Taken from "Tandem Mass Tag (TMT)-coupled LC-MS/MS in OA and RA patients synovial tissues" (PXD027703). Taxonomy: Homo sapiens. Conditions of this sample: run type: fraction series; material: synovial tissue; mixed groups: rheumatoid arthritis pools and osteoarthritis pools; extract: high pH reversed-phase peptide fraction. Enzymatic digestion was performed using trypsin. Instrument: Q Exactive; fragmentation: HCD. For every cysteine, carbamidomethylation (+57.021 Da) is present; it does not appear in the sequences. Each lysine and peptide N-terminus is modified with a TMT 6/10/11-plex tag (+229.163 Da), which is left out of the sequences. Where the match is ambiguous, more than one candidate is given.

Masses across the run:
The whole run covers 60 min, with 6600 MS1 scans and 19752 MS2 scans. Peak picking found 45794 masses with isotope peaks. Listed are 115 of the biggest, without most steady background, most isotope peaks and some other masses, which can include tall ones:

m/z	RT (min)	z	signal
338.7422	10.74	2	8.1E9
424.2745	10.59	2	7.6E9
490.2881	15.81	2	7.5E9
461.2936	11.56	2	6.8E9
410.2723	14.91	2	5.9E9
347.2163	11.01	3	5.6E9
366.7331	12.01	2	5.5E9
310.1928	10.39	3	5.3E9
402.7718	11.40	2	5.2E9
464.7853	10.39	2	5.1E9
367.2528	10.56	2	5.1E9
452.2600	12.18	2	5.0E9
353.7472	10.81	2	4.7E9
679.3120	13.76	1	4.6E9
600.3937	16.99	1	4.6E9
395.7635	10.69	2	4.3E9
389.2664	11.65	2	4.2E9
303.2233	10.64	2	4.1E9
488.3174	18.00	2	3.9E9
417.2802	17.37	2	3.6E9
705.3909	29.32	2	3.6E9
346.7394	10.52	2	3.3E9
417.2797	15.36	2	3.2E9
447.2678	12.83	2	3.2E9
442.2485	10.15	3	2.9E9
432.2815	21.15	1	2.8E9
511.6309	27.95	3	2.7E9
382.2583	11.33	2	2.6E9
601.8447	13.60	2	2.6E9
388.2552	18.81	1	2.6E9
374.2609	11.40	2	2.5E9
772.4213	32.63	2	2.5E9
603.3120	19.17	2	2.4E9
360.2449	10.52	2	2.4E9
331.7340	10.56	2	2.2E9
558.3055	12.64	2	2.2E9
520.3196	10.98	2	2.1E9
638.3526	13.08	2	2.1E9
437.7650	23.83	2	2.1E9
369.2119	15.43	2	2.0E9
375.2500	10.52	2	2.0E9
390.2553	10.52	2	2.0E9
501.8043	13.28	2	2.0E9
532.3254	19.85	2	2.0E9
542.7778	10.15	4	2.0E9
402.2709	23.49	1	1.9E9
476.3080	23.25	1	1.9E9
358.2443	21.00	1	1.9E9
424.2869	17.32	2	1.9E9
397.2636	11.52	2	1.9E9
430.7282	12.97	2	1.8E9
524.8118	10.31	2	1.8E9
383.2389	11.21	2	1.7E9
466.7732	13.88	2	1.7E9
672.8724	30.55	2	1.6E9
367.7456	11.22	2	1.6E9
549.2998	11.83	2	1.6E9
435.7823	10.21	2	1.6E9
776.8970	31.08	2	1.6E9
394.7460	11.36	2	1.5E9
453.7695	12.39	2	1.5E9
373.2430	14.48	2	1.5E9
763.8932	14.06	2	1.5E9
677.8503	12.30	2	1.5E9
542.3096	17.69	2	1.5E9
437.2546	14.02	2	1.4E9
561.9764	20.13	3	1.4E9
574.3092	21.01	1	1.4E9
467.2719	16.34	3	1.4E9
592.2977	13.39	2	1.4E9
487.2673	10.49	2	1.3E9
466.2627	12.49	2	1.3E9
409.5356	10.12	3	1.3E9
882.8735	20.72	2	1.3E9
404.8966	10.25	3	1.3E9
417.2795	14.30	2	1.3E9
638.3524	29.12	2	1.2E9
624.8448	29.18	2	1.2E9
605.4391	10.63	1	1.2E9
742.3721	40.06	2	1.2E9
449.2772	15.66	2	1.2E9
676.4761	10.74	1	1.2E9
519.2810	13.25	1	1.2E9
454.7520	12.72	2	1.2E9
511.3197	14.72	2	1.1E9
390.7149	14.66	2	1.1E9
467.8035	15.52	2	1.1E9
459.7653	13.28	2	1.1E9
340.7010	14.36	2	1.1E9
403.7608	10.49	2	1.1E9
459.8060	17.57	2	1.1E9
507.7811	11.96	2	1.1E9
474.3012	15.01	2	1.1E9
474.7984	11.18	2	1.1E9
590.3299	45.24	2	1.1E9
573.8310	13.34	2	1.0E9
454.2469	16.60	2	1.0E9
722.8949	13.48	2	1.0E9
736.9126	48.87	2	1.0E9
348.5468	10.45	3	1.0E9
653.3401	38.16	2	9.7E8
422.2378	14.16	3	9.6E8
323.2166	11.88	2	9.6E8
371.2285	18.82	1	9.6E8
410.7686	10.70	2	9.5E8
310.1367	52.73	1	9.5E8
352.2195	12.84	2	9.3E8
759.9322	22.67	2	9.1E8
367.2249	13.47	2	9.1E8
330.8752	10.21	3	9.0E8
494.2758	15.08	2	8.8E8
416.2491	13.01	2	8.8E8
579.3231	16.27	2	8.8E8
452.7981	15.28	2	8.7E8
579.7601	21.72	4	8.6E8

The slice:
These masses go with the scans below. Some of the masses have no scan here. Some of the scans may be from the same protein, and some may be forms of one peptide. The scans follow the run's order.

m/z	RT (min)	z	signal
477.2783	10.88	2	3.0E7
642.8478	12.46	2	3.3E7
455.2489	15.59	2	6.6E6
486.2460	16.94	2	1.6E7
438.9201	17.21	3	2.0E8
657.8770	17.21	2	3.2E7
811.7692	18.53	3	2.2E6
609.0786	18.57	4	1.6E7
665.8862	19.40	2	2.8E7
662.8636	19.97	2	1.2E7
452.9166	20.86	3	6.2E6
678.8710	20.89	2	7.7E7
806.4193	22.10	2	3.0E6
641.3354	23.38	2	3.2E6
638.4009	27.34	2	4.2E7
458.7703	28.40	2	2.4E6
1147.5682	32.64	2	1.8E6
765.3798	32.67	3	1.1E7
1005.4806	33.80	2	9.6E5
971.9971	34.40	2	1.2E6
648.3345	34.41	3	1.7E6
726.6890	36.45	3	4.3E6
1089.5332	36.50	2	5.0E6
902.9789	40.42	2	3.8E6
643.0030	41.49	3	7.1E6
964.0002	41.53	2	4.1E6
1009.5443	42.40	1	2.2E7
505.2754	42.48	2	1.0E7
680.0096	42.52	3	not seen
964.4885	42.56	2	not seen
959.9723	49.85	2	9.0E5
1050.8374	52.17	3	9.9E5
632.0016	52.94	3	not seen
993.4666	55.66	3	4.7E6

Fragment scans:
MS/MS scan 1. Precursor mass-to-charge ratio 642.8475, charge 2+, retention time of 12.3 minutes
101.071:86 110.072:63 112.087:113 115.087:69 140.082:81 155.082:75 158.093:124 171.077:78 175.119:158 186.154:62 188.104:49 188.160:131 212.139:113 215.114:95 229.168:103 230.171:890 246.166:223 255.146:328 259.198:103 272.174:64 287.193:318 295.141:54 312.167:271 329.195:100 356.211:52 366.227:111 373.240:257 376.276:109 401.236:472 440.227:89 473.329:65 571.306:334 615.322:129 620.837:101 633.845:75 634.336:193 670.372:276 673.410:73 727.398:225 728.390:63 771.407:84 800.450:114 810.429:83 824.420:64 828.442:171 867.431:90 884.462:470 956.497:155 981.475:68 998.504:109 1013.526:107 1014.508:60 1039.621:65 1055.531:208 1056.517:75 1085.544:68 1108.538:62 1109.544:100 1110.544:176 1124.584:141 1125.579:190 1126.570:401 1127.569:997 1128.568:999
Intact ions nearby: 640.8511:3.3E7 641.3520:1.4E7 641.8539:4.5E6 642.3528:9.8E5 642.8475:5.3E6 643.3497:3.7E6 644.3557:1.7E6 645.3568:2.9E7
Putative IDs:
1. GNP(ox)GVGTQGPR [highly likely, 90%]
From: Collagen alpha-1(XIV) chain (COL14A1, Q05707)
Annotation:
mz,ion
101.07,Q immonium
112.09,R-NH3 immonium
155.08,GP internal
158.09,y1-NH3
171.08,P(ox)G internal
175.12,y1
230.17,cleaved tag
255.15,y2-NH3
259.20,a1
272.17,y2
287.19,b1
312.17,y3-NH3
329.20,y3
373.24,a2
401.24,b2
440.23,y4-NH3
571.31,b4
615.32,y6
633.85,precursor-H2O^2
634.34,precursor-NH3^2
670.37,b5
727.40,b6
771.41,y8
800.45,a7
810.43,b7-H2O
828.44,b7
867.43,y9-NH3
884.46,y9
956.50,b8
981.48,y10-NH3
998.50,y10
1013.53,b9

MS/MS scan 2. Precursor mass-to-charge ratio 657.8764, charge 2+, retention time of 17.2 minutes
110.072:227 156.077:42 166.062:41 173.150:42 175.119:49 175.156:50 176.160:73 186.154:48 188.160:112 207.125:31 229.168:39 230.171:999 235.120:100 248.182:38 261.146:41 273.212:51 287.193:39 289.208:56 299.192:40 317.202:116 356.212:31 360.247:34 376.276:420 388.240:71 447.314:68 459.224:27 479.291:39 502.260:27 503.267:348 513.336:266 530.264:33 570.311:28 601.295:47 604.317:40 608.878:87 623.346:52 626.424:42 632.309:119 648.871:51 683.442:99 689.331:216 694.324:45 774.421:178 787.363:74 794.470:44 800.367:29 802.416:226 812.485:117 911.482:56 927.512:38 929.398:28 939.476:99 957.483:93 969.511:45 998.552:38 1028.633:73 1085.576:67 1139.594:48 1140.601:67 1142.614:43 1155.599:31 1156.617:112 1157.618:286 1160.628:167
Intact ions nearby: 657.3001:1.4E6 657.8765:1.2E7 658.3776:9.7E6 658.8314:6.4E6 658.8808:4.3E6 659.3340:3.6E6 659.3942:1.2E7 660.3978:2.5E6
Putative IDs:
1. SADEGLHK [almost certain, 99%]
From: Collagen alpha-1(XIV) chain (COL14A1, Q05707)
Annotation:
mz,ion
110.07,H immonium
230.17,cleaved tag
289.21,a1
317.20,b1
360.25,a2
376.28,y1
388.24,b2
503.27,b3
513.34,y2
604.32,a4
626.42,y3
632.31,b4
648.87,precursor-H2O^2
683.44,y4
689.33,b5
774.42,a6
794.47,y5-H2O
802.42,b6
812.49,y5
911.48,a7
927.51,y6
939.48,b7
998.55,y7

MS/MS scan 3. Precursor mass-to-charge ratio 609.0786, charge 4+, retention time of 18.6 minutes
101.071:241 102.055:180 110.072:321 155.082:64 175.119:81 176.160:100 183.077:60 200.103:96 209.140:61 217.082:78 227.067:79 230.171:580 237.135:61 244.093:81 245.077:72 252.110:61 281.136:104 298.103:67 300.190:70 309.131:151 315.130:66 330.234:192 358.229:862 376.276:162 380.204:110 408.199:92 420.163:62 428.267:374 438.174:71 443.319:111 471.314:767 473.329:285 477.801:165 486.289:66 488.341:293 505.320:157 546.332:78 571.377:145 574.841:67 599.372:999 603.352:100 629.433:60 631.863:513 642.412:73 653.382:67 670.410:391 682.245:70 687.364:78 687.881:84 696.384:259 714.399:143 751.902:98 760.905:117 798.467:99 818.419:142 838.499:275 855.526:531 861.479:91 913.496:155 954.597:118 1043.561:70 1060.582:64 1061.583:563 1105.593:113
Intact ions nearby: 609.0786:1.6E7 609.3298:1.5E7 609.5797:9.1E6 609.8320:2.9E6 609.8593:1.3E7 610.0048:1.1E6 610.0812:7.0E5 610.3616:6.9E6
Putative IDs:
1. QLQAQDEEGGGHVPERPK [almost certain, 99%]
From: Lymphocyte-specific protein 1 (LSP1, P33241)
Annotation:
mz,ion
101.07,Q immonium
102.06,E immonium
110.07,H immonium
200.10,QA internal
209.14,HV-CO internal
217.08,DE-CO internal
227.07,DE-H2O internal
230.17,cleaved tag
237.14,HV internal
244.09,QD internal
245.08,DE internal
252.11,GGH internal
309.13,GGGH internal
315.13,AQD internal
330.23,a1
358.23,b1
376.28,y1
428.27,y5^2
443.32,a2
471.31,b2
473.33,y2
477.80,y6^2
546.33,y7^2
571.38,a3
574.84,y8^2
599.37,b3
603.35,y9^2
629.43,y3
631.86,y10^2
642.41,a4
653.38,b4-NH3
670.41,b4
696.38,y11^2
751.90,y12-H2O^2
760.91,y12^2
798.47,b5
818.42,y13^2
838.50,y5-NH3
855.53,y5
913.50,b6
954.60,y6

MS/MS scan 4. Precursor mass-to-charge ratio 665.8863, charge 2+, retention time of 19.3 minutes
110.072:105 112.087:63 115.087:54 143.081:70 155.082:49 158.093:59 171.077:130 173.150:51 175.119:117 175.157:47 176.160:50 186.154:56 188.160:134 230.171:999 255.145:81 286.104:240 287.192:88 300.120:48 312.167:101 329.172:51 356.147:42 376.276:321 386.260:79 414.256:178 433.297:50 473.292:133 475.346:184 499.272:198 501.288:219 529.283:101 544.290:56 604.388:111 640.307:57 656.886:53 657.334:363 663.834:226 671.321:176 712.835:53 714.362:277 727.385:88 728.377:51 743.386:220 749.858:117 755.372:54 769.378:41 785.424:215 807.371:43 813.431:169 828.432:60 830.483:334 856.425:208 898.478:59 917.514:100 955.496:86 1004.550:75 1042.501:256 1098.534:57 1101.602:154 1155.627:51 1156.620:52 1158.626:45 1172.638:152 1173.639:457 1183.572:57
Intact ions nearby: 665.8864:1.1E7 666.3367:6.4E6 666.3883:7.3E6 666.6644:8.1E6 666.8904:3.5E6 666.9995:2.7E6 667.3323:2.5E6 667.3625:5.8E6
Putative IDs:
1. PSSPEEVK [almost certain, 99%]
From: Collagen alpha-1(XIV) chain (COL14A1, Q05707)
Annotation:
mz,ion
230.17,cleaved tag
356.15,PEE internal
376.28,y1
386.26,a2
414.26,b2
473.29,a3
475.35,y2
501.29,b3
604.39,y3
656.89,precursor-H2O^2
727.39,b5
828.43,a6
830.48,y5
856.43,b6
917.51,y6
955.50,b7
1004.55,y7

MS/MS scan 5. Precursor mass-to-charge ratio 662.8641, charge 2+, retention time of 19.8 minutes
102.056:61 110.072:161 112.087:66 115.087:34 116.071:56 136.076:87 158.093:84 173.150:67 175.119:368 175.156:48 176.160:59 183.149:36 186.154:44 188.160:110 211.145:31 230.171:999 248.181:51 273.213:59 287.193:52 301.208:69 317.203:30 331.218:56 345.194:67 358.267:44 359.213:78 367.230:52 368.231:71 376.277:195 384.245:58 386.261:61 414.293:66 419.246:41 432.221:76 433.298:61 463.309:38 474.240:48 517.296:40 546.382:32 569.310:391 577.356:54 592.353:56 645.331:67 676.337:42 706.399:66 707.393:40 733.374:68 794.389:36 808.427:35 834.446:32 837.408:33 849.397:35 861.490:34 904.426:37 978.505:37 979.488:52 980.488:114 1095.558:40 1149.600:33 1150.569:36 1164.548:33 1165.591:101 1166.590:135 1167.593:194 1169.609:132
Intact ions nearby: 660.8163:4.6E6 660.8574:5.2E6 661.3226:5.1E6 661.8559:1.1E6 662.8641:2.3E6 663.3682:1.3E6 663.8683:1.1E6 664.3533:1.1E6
Putative IDs:
1. GVMTDESK [highly likely, 90%]
From: Dedicator of cytokinesis protein 2 (DOCK2, Q92608)
Annotation:
mz,ion
102.06,E immonium
230.17,cleaved tag
287.19,b1
358.27,a2
376.28,y1
386.26,b2
463.31,y2
517.30,b3
592.35,y3
733.37,b5
808.43,y5

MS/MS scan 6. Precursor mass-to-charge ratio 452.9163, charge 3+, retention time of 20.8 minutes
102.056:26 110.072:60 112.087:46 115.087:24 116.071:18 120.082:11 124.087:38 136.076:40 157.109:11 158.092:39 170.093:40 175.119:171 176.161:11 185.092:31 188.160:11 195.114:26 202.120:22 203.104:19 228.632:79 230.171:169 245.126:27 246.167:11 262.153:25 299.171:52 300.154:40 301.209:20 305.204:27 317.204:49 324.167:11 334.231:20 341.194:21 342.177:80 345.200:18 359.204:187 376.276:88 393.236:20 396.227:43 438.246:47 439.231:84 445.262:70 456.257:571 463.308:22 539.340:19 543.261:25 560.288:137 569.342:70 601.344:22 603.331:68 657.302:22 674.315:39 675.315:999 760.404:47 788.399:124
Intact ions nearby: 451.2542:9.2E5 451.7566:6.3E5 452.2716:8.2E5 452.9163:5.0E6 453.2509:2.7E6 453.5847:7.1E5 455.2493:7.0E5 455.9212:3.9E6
Putative IDs:
1. SQDDIIPPSR [almost certain, 99%]
From: Collagen alpha-1(XIV) chain (COL14A1, Q05707)
Annotation:
mz,ion
112.09,R-NH3 immonium
157.11,y1-H2O
158.09,y1-NH3
175.12,y1
185.09,PS internal
195.11,PP internal
228.63,y4^2
230.17,cleaved tag
245.13,y2-NH3
262.15,y2
317.20,b1
341.19,y3-H2O
342.18,y3-NH3
359.20,y3
438.25,y4-H2O
439.23,y4-NH3
445.26,b2
456.26,y4
543.26,b3-NH3
560.29,b3
569.34,y5
657.30,b4-H2O
675.32,b4
760.40,a5
788.40,b5

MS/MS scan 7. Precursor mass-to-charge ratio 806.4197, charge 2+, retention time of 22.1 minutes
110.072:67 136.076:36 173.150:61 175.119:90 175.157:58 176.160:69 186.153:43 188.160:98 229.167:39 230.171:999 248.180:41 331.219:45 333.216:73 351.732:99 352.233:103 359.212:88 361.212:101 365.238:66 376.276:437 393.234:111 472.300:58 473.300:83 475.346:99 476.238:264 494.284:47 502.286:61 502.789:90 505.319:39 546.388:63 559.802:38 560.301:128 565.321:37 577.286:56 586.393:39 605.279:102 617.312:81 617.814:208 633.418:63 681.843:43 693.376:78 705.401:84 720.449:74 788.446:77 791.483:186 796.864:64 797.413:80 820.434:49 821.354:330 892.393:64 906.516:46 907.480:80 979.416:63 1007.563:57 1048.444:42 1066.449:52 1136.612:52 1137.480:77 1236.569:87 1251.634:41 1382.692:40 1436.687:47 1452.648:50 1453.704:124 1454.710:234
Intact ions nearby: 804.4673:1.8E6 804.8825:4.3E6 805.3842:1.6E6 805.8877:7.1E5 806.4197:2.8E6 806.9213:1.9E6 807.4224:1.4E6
Putative IDs:
1. MDETDASSAVK [almost certain, 99%]
From: TAR DNA-binding protein 43 (TARDBP, Q13148)
Annotation:
mz,ion
230.17,cleaved tag
333.22,a1
361.21,b1
376.28,y1
475.35,y2
476.24,b2
546.39,y3
559.80,y9-H2O^2
560.30,y9-NH3^2
577.29,a3
605.28,b3
617.31,y10-H2O^2
617.81,y10-NH3^2
633.42,y4
720.45,y5
791.48,y6
797.41,precursor-H2O^2
821.35,b5
892.39,b6
906.52,y7
979.42,b7
1007.56,y8
1048.44,b8-H2O
1066.45,b8
1136.61,y9
1137.48,b9
1236.57,b10
1251.63,y10
Likely co-fragmented peptide: YTAQVDAEEK (2+, m/z 806.44): b2 494.28, y2 505.32, b3 565.32, b4 693.38, y4 705.40, b6 907.48

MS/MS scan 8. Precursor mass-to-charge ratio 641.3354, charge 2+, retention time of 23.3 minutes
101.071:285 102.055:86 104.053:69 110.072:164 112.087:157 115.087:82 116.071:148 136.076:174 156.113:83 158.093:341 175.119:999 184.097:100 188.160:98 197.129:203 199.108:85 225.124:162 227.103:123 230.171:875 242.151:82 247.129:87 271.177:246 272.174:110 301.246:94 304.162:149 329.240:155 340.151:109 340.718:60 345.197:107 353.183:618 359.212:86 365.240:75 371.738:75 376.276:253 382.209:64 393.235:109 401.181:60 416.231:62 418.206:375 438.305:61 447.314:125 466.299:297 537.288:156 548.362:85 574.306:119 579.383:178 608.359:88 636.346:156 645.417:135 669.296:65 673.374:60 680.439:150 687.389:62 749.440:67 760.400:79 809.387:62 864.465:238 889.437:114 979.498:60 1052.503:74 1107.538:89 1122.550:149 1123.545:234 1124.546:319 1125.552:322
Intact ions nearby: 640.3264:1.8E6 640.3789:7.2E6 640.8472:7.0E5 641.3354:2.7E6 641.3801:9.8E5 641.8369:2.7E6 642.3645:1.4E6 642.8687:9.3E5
Putative IDs:
1. YGSVLDNER [almost certain, 99%]
From: Ras GTPase-activating-like protein IQGAP1 (IQGAP1, P46940)
Annotation:
mz,ion
102.06,E immonium
112.09,R-NH3 immonium
136.08,Y immonium
158.09,y1-NH3
175.12,y1
230.17,cleaved tag
304.16,y2
365.24,a1
393.24,b1
401.18,y3-NH3
418.21,y3
537.29,b3
749.44,b5
864.47,b6
889.44,y8

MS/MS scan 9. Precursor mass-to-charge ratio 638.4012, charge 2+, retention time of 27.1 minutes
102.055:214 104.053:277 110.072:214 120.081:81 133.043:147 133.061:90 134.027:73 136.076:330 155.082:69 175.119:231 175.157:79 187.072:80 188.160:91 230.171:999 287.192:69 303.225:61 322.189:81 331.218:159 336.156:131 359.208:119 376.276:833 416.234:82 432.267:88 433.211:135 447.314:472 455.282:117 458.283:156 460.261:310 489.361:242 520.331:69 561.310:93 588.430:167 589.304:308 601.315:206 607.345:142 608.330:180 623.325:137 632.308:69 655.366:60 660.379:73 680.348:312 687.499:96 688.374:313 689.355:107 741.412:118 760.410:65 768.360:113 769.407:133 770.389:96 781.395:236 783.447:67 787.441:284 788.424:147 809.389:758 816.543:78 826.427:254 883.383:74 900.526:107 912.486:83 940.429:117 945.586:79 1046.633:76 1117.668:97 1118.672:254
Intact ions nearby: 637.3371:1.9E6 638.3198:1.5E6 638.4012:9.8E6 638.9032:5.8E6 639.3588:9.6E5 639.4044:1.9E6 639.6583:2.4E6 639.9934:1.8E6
Putative IDs:
1. TEEVVLK [almost certain, 99%]
From: Collagen alpha-1(XIV) chain (COL14A1, Q05707) (or a close relative)
Annotation:
mz,ion
102.06,E immonium
230.17,cleaved tag
303.23,a1
331.22,b1
376.28,y1
432.27,a2
460.26,b2
489.36,y2
561.31,a3
588.43,y3
589.30,b3
660.38,a4
687.50,y4
688.37,b4
787.44,b5
816.54,y5
900.53,b6
945.59,y6
Likely co-fragmented peptide: ETYGEM(ox)ADCCAK (3+, m/z 636.96): y2 447.31, y3 607.35, b3 623.33, b4 680.35, b5 809.39

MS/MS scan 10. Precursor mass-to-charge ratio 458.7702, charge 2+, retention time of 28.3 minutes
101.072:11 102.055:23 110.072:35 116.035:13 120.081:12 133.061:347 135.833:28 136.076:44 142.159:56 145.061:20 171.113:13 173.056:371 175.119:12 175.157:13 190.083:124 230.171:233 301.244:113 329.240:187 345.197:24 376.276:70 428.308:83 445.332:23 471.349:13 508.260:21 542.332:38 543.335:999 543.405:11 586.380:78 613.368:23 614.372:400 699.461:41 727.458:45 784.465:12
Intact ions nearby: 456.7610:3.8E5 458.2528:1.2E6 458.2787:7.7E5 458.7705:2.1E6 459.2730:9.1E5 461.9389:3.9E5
Putative IDs:
1. VVDALGN [almost certain, 99%]
From: ATP synthase F(1) complex subunit alpha, mitochondrial (ATP5F1A, P25705)
Annotation:
mz,ion
116.04,y1-NH3
133.06,y1
171.11,LG internal
173.06,y2-NH3
190.08,y2
230.17,cleaved tag
301.24,a1
329.24,b1
428.31,b2
543.34,b3
586.38,a4
614.37,b4
699.46,a5
727.46,b5

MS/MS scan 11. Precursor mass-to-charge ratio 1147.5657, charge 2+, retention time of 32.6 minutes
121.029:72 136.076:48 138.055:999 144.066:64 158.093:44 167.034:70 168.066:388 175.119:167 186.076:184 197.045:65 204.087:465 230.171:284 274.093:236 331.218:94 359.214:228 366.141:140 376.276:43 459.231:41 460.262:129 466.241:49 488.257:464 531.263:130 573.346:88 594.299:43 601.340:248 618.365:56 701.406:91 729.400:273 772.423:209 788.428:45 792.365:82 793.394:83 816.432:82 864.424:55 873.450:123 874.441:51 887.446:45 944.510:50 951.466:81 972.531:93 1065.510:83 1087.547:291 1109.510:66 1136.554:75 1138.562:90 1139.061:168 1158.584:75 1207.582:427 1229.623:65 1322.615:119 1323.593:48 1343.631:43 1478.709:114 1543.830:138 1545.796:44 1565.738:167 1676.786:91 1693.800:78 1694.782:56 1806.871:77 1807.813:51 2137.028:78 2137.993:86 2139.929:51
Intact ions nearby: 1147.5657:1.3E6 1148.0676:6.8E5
Putative IDs:
1. EELQSGVDAANSAAQQYQR [almost certain, 99%]
From: Ras GTPase-activating-like protein IQGAP1 (IQGAP1, P46940)
Annotation:
mz,ion
136.08,Y immonium
158.09,y1-NH3
175.12,y1
230.17,cleaved tag
331.22,a1
359.21,b1
460.26,a2
466.24,y3
488.26,b2
573.35,a3
594.30,y4
601.34,b3
701.41,a4
729.40,b4
793.39,y6
816.43,b5
864.42,y7
873.45,b6
951.47,y8
972.53,b7
1065.51,y9
1087.55,b8
1136.55,y10
1138.56,precursor-H2O^2
1139.06,precursor-NH3^2
1158.58,b9
1207.58,y11
1229.62,b10
1322.62,y12
1478.71,y14
1565.74,y15
1676.79,y16-NH3
1693.80,y16
1806.87,y17

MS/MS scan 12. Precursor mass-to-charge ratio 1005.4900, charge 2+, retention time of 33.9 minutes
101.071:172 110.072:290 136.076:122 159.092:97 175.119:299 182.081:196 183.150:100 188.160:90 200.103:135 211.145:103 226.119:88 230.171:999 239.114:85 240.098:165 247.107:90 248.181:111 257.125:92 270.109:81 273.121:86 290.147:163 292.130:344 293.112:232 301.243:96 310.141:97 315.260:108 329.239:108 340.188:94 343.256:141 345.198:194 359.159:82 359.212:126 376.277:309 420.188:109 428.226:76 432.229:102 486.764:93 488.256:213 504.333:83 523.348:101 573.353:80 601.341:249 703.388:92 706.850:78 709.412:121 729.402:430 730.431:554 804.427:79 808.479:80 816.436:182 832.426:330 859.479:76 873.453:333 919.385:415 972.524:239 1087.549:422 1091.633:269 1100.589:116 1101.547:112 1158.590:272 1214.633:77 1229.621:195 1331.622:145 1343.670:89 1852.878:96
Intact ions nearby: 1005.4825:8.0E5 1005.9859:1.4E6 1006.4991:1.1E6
Against scan 11, the neutral mass is about 284.15 Da lighter. Shared peaks include that scan's b3, b4, b5, b6, b7, b8, b9 and b10. Shifted by that mass: that scan's y4 to 310.14 (y2 here).
Putative IDs:
1. EELQSGVDAANSAAQQY [almost certain, 99%]
From: Ras GTPase-activating-like protein IQGAP1 (IQGAP1, P46940)
Annotation:
mz,ion
101.07,Q immonium
136.08,Y immonium
182.08,y1
230.17,cleaved tag
257.13,AAN internal
273.12,QSG internal
292.13,y2-H2O
293.11,y2-NH3
310.14,y2
359.16,SGVD internal
359.21,b1
420.19,y3-H2O
488.26,b2
573.35,a3
601.34,b3
729.40,b4
816.44,b5
873.45,b6
972.52,b7
1087.55,b8
1158.59,b9
1229.62,b10
1343.67,b11

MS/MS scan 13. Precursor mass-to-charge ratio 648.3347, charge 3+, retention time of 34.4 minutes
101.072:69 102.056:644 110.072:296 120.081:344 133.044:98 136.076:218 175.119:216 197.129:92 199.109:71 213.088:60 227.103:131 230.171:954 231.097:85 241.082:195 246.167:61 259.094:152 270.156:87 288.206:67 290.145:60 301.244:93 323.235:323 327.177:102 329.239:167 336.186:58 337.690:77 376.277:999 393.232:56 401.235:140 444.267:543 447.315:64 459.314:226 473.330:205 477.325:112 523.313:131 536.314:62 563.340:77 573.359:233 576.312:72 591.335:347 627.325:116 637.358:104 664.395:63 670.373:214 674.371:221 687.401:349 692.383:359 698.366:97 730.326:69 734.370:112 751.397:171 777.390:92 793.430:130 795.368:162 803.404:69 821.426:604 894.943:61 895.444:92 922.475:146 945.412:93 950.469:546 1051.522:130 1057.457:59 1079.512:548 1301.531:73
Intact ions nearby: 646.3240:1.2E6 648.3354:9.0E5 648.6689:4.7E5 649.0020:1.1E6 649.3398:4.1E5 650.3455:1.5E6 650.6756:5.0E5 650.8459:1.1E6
Putative IDs:
1. VDFTEEEINNM(ox)K [almost certain, 99%]
From: Ras GTPase-activating-like protein IQGAP1 (IQGAP1, P46940)
Annotation:
mz,ion
102.06,E immonium
120.08,F immonium
213.09,TE-H2O internal
230.17,cleaved tag
231.10,TE internal
241.08,EE-H2O internal
259.09,EE internal
301.24,a1
329.24,b1
376.28,y1
444.27,b2
459.31,y2-CH4SO
523.31,y2
563.34,a3
573.36,y3-CH4SO
591.34,b3
637.36,y3
674.37,b4-H2O
687.40,y4-CH4SO
692.38,b4
734.37,y4-NH3
751.40,y4
793.43,a5
821.43,b5
922.48,a6
950.47,b6
1051.52,a7
1079.51,b7

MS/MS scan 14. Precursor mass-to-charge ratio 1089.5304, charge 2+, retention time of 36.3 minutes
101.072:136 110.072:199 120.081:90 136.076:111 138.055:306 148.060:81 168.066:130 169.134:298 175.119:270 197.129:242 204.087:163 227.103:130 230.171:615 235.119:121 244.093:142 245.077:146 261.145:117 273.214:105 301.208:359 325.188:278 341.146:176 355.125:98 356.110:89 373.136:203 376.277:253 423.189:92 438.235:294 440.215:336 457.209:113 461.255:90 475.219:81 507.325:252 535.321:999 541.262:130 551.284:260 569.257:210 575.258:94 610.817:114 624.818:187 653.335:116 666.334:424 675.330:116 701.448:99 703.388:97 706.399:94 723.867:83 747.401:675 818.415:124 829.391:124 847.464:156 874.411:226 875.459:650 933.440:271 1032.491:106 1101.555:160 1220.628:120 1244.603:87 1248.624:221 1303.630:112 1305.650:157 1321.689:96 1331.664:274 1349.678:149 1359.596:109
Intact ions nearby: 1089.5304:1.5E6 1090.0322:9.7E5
Putative IDs:
1. APHPDQPEFTPVQDELE [almost certain, 99%]
From: Collagen alpha-1(XIV) chain (COL14A1, Q05707)
Annotation:
mz,ion
101.07,Q immonium
110.07,H immonium
120.08,F immonium
148.06,y1
169.13,PV-CO internal
197.13,PV internal
227.10,PE internal
230.17,cleaved tag
235.12,PH internal
244.09,DQ internal
245.08,DE internal
261.15,y2
273.21,a1
301.21,b1
325.19,PVQ internal
341.15,PDQ internal
355.13,QDE-H2O internal
373.14,QDE internal
440.22,PVQD internal
475.22,PEFT internal
507.33,a3
535.32,b3
551.28,b8^2
569.26,PVQDE internal
575.26,PHPDQ internal
624.82,b9^2
666.33,b10-H2O^2
723.87,b11^2
747.40,b5
829.39,y7
847.46,a6
875.46,b6
1101.56,b8
1220.63,a9
1248.62,b9
1331.66,b10-H2O
1349.68,b10

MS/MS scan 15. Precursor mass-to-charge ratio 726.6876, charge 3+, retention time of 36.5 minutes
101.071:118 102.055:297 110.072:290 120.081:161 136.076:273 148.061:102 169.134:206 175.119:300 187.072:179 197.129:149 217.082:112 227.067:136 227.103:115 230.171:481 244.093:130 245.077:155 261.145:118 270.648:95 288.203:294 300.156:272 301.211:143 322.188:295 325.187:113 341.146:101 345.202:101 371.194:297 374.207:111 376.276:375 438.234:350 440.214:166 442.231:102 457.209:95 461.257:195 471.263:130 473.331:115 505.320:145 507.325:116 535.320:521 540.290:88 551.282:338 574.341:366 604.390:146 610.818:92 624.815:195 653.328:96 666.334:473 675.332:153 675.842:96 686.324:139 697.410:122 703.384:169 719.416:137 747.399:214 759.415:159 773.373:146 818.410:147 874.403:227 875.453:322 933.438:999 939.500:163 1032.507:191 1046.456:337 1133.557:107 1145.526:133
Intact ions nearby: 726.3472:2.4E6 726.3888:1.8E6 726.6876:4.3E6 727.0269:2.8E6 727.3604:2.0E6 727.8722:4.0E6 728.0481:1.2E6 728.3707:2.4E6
The same neutral mass as scan 14, in a different charge state and at about the same time. Shared peaks include that scan's b1, b3, b5, b6, b8^2, b9^2, y1 and y2.
Putative IDs:
1. APHPDQPEFTPVQDELE [almost certain, 99%]
From: Collagen alpha-1(XIV) chain (COL14A1, Q05707)
Annotation:
mz,ion
101.07,Q immonium
102.06,E immonium
110.07,H immonium
120.08,F immonium
148.06,y1
230.17,cleaved tag
261.15,y2
301.21,b1
325.19,PVQ internal
341.15,PDQ internal
374.21,b5^2
438.23,b6^2
440.21,PVQD internal
507.33,a3
535.32,b3
551.28,b8^2
624.82,b9^2
666.33,b10-H2O^2
747.40,b5
875.45,b6

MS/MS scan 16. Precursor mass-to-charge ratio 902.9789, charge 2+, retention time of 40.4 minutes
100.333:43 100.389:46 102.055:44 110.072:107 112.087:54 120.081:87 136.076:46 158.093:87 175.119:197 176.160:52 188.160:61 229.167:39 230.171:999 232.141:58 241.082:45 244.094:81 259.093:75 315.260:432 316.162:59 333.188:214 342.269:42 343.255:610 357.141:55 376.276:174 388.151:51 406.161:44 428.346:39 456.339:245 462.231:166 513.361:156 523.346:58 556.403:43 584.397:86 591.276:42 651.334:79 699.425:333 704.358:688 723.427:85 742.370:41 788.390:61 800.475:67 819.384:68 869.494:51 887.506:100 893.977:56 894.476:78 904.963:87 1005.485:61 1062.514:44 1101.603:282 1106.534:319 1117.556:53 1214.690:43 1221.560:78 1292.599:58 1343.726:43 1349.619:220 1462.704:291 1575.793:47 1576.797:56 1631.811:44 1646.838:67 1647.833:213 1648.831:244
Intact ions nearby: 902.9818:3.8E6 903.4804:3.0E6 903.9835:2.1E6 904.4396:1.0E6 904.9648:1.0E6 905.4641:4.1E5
Putative IDs:
1. ILGADTSVDLEETGR [almost certain, 99%]
From: ATP synthase F(1) complex subunit alpha, mitochondrial (ATP5F1A, P25705)
Annotation:
mz,ion
102.06,E immonium
112.09,R-NH3 immonium
158.09,y1-NH3
175.12,y1
230.17,cleaved tag
232.14,y2
241.08,EE-H2O internal
244.09,GAD internal
259.09,EE internal
315.26,a1
316.16,y3-NH3
333.19,y3
343.26,b1
428.35,a2
456.34,b2
462.23,y4
513.36,b3
556.40,a4
584.40,b4
591.28,y5
699.43,b5
704.36,y6
800.48,b6
819.38,y7
869.49,b7-H2O
887.51,b7
893.98,precursor-H2O^2
894.48,precursor-H2O^2 13C
1005.49,y9
1101.60,b9
1106.53,y10
1214.69,b10
1221.56,y11
1292.60,y12
1343.73,b11
1349.62,y13
1462.70,y14

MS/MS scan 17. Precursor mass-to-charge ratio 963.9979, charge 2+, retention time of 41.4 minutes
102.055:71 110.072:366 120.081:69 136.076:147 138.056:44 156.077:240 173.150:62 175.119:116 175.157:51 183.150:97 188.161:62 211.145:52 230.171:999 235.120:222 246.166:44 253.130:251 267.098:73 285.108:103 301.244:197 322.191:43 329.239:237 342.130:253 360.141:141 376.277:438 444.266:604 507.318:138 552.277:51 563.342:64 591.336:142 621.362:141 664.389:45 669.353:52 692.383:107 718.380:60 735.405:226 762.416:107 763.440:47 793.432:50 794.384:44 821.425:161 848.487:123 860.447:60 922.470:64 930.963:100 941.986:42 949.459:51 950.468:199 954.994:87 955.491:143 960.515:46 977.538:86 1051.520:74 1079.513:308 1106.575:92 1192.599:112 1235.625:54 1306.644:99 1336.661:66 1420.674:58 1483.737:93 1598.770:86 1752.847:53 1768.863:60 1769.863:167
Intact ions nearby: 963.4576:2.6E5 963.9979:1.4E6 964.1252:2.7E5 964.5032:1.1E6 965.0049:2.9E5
Against scan 13, the neutral mass is about 16.00 Da lighter. The peaks in common include scan 13's b1, b2, b3, b4, b5, b6, b7 and y1. Moved by the same mass: scan 13's y2 to 507.32, y3 to 621.36, y4 to 735.41.
Putative IDs:
1. VDFTEEEINNMK [almost certain, 99%]
From: Ras GTPase-activating-like protein IQGAP1 (IQGAP1, P46940)
Annotation:
mz,ion
102.06,E immonium
120.08,F immonium
230.17,cleaved tag
301.24,a1
329.24,b1
342.13,TEE-H2O internal
360.14,TEE internal
376.28,y1
444.27,b2
507.32,y2
563.34,a3
591.34,b3
621.36,y3
664.39,a4
692.38,b4
718.38,y4-NH3
735.41,y4
793.43,a5
821.43,b5
848.49,y5
922.47,a6
950.47,b6
954.99,precursor-H2O^2
955.49,precursor-NH3^2
960.52,y6-NH3
977.54,y6
1051.52,a7
1079.51,b7
1106.58,y7
1192.60,b8
1235.63,y8
1306.64,b9
1336.66,y9
1420.67,b10
1483.74,y10
1598.77,y11

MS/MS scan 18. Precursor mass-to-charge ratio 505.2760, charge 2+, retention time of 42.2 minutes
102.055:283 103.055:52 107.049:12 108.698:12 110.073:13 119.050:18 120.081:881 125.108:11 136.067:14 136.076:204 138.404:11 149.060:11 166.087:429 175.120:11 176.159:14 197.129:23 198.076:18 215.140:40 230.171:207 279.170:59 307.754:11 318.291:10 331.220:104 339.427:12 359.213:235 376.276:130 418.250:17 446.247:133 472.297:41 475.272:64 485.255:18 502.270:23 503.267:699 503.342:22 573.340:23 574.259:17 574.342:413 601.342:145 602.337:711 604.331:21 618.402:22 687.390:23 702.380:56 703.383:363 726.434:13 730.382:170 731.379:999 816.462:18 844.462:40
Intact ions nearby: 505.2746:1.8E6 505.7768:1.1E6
Putative IDs:
1. ESGVELF [almost certain, 98%]
From: Collagen alpha-1(XIV) chain (COL14A1, Q05707)
Annotation:
mz,ion
102.06,E immonium
120.08,F immonium
166.09,y1
230.17,cleaved tag
279.17,y2
331.22,a1
359.21,b1
418.25,a2
446.25,b2
475.27,a3
485.26,b3-H2O
503.27,b3
574.34,a4
602.34,b4
703.38,a5
731.38,b5
844.46,b6

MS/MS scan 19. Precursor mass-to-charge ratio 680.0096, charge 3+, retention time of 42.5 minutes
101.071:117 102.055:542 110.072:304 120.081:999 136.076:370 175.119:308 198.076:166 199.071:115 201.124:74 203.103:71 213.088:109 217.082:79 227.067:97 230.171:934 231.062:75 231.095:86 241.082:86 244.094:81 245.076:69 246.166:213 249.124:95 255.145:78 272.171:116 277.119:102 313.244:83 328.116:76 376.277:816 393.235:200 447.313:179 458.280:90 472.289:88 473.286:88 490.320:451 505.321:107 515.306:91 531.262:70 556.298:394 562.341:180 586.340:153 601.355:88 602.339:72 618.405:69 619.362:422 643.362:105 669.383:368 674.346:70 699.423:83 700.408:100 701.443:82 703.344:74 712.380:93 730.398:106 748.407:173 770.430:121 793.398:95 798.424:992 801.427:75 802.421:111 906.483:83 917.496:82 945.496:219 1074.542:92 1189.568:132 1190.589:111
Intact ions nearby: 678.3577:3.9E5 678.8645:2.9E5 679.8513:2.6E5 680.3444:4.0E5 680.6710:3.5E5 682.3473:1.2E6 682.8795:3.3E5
Putative IDs:
1. YYLEFEDTEENK [almost certain, 99%]
From: ADP-ribosylation factor-like protein 2-binding protein (ARL2BP, Q9Y2Y0)
Annotation:
mz,ion
102.06,E immonium
120.08,F immonium
136.08,Y immonium
199.07,DT-H2O internal
217.08,DT internal
227.07,ED-H2O internal
230.17,cleaved tag
244.09,EN internal
245.08,ED internal
249.12,EF-CO internal
277.12,EF internal
376.28,y1
393.24,b1
490.32,y2
556.30,b2
601.36,y3-H2O
602.34,y3-NH3
619.36,y3
669.38,b3
730.40,y4-H2O
748.41,y4
770.43,a4
798.42,b4
917.50,a5
945.50,b5
1074.54,b6
1189.57,b7

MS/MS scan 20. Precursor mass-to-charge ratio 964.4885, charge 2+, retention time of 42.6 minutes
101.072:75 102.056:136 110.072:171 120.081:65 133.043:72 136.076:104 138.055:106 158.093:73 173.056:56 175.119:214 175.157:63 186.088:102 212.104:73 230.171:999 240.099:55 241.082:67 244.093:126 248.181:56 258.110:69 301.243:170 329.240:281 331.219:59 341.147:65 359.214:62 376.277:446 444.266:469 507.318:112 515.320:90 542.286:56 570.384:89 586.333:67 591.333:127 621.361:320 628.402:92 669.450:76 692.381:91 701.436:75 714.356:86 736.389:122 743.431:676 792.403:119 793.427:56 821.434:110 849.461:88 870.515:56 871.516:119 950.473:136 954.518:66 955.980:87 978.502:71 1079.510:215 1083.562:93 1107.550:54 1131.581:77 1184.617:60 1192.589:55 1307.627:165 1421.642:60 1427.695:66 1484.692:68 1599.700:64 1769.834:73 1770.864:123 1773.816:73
Compared with scan 17, this peptide measures about 0.98 Da heavier. The peaks in common include that scan's b4, b5, b6, b7, b8, y1, y2 and y3. Shifted by that mass: scan 17's b9 to 1307.63, b10 to 1421.64, y4 to 736.39, y5 to 849.46, y6 to 978.50.
Putative IDs:
1. VDFTEEEIN(deam)NMK [almost certain, 99%]
From: Ras GTPase-activating-like protein IQGAP1 (IQGAP1, P46940)
Annotation:
mz,ion
102.06,E immonium
120.08,F immonium
230.17,cleaved tag
301.24,a1
329.24,b1
376.28,y1
444.27,b2
507.32,y2
591.33,b3
621.36,y3
692.38,b4
736.39,y4
793.43,a5
821.43,b5
849.46,y5
950.47,b6
955.98,precursor-NH3^2
978.50,y6
1079.51,b7
1107.55,y7
1192.59,b8
1307.63,b9
1421.64,b10
1484.69,y10

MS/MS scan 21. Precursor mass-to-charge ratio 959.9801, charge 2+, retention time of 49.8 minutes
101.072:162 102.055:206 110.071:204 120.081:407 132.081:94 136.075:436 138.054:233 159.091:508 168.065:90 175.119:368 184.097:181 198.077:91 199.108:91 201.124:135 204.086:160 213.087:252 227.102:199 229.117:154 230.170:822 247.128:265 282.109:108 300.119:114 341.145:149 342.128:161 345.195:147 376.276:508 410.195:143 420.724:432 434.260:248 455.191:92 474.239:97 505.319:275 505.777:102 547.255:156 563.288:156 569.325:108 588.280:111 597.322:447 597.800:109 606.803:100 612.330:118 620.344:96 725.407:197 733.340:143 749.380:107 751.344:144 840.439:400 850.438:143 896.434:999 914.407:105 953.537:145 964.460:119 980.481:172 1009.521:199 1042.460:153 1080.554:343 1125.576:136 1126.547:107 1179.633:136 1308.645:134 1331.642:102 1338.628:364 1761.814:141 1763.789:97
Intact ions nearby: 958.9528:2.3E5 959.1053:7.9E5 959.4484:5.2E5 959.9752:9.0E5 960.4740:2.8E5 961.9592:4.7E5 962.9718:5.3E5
Putative IDs:
1. DENYYQLEELAFR [highly likely, 90%]
From: Microtubule-actin cross-linking factor 1, isoforms 1/2/3/4/5 (MACF1, Q9UPN3)
Annotation:
mz,ion
101.07,Q immonium
102.06,E immonium
120.08,F immonium
136.08,Y immonium
175.12,y1
230.17,cleaved tag
345.20,b1
474.24,b2
588.28,b3
733.34,b4-H2O
751.34,b4
914.41,b5
1042.46,b6
1331.64,y10

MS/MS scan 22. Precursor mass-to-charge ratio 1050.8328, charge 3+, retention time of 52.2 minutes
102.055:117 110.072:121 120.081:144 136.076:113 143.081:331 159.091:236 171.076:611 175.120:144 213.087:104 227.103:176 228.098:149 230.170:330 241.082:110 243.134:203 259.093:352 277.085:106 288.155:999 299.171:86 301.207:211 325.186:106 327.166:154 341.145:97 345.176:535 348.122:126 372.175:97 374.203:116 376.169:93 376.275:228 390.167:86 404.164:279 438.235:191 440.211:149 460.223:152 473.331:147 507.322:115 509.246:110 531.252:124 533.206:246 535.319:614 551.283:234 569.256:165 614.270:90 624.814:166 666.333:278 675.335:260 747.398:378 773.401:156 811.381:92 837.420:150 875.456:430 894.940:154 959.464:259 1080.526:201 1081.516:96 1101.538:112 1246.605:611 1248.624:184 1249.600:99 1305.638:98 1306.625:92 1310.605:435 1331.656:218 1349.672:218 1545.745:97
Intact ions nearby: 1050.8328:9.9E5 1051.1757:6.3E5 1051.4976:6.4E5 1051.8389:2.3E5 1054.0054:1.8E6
Compared with scan 14, this peptide measures about 972.43 Da heavier. Recurring here: scan 14's b3, b5, b6, b8, b8^2, b9, b9^2 and b10.
Putative IDs:
1. APHPDQPEFTPVQDELEAM(ox)ELWGP(ox)GV [more likely than not, 70%]
2. anything else [less likely, 30%]
From: Collagen alpha-1(XIV) chain (COL14A1, Q05707), if the peptide is right
Annotation:
mz,ion
102.06,E immonium
110.07,H immonium
120.08,F immonium
143.08,GP(ox)-CO internal
159.09,W immonium
171.08,GP(ox) internal
213.09,PD internal
227.10,PE internal
228.10,GP(ox)G internal
230.17,cleaved tag
243.13,EL internal
277.09,M(ox)E internal
288.16,y3
301.21,b1
325.19,PVQ internal
327.17,y4-H2O
341.15,PDQ internal
345.18,y4
348.12,EAM(ox) internal
372.18,ELE internal
374.20,b5^2
390.17,M(ox)EL internal
438.24,b6^2
440.21,PVQD internal
507.32,a3
531.25,y5
535.32,b3
551.28,b8^2
569.26,PVQDE internal
624.81,b9^2
666.33,b10-H2O^2
675.34,b10^2
747.40,b5
773.40,b12^2
837.42,b13^2
875.46,b6
894.94,b14^2
959.46,b15^2
1080.53,b17^2
1101.54,b8
1248.62,b9
1331.66,b10-H2O
1349.67,b10

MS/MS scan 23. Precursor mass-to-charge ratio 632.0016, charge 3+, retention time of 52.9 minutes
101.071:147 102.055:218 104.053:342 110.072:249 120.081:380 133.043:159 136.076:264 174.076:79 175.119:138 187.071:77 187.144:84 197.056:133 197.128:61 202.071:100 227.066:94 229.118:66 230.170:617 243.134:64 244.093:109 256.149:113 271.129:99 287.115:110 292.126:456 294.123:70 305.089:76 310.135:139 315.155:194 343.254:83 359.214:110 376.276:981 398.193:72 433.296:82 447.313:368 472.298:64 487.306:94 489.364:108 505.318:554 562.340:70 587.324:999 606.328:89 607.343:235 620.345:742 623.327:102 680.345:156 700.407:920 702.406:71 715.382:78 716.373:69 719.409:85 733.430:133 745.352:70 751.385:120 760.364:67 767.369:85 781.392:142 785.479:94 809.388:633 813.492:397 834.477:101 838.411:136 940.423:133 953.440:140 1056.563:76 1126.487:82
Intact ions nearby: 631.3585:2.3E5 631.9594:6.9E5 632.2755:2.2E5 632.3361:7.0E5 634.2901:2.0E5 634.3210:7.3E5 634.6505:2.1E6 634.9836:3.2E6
Putative IDs:
1. LEDLLQDSMDEK [almost certain, 99%]
From: Microtubule-actin cross-linking factor 1, isoforms 1/2/3/4/5 (MACF1, Q9UPN3)
Annotation:
mz,ion
101.07,Q immonium
102.06,E immonium
104.05,M immonium
229.12,DL internal
230.17,cleaved tag
244.09,QD internal
343.25,b1
376.28,y1
472.30,b2
487.31,y2-H2O
505.32,y2
587.32,b3
620.35,y3
700.41,b4
751.39,y4
767.37,y11-H2O^2
813.49,b5
838.41,y5
953.44,y6
Likely co-fragmented peptide: ETYGEMADCCAK (3+, m/z 631.62): y2 447.31, y3 607.34, b3 623.33, b4 680.35, b5 809.39, b6 940.42, b8 1126.49

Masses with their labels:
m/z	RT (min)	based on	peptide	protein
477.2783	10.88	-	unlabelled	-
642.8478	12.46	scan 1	GNP(ox)GVGTQGPR	COL14A1
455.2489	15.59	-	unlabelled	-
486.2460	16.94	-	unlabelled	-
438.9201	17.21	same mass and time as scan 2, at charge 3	SADEGLHK	COL14A1
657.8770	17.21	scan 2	SADEGLHK	COL14A1
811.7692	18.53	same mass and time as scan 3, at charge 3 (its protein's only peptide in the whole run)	QLQAQDEEGGGHVPERPK	LSP1 (rests on one peptide)
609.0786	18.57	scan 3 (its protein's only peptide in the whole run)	QLQAQDEEGGGHVPERPK	LSP1 (rests on one peptide)
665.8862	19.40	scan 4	PSSPEEVK	COL14A1
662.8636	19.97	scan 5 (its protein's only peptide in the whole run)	GVMTDESK	DOCK2 (rests on one peptide)
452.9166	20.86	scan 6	SQDDIIPPSR	COL14A1
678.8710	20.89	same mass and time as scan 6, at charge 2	SQDDIIPPSR	COL14A1
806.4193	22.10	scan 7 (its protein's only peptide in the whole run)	MDETDASSAVK	TARDBP (rests on one peptide)
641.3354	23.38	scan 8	YGSVLDNER	IQGAP1
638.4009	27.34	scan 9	TEEVVLK	COL14A1 (or a close relative)
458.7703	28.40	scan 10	VVDALGN	ATP5F1A
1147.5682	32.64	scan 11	EELQSGVDAANSAAQQYQR	IQGAP1
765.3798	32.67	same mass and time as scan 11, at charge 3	EELQSGVDAANSAAQQYQR	IQGAP1
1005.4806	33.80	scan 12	EELQSGVDAANSAAQQY	IQGAP1
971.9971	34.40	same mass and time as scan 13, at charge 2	VDFTEEEINNM(ox)K	IQGAP1
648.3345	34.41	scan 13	VDFTEEEINNM(ox)K	IQGAP1
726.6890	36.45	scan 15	APHPDQPEFTPVQDELE	COL14A1
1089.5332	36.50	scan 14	APHPDQPEFTPVQDELE	COL14A1
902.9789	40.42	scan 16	ILGADTSVDLEETGR	ATP5F1A
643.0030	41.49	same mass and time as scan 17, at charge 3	VDFTEEEINNMK	IQGAP1
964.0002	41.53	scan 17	VDFTEEEINNMK	IQGAP1
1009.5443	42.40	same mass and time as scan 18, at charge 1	ESGVELF	COL14A1
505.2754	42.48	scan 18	ESGVELF	COL14A1
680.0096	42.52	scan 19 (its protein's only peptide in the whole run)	YYLEFEDTEENK	ARL2BP (rests on one peptide)
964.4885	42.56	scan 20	VDFTEEEIN(deam)NMK	IQGAP1
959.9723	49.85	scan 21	DENYYQLEELAFR	MACF1
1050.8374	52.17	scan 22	APHPDQPEFTPVQDELEAM(ox)ELWGP(ox)GV (uncertain)	COL14A1, if the peptide is right
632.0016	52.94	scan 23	LEDLLQDSMDEK	MACF1
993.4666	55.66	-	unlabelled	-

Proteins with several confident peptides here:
- Scans 1, 2, 4, 6, 9, 14, 15 and 18: 7 peptides of Collagen alpha-1(XIV) chain (COL14A1, Q05707). These scans cover residues 141-148, 271-280, 284-290, 648-655, 666-672, 1702-1712 and 1771-1787 of its 1796 residues. 1 of the peptides could also come from a close relative. Scan 22 may belong here too.
- Scans 8, 11, 12, 13, 17 and 20: 4 peptides of Ras GTPase-activating-like protein IQGAP1 (IQGAP1, P46940). These scans cover residues 17-25, 175-186 and 369-387 of its 1657 residues.
- Scans 10 and 16: 2 peptides of ATP synthase F(1) complex subunit alpha, mitochondrial (ATP5F1A, P25705). These scans cover residues 59-73 and 150-156 of its 553 residues.
- Scans 21 and 23: 2 peptides of Microtubule-actin cross-linking factor 1, isoforms 1/2/3/4/5 (MACF1, Q9UPN3). These scans cover residues 496-508 and 824-835 of its 7388 residues.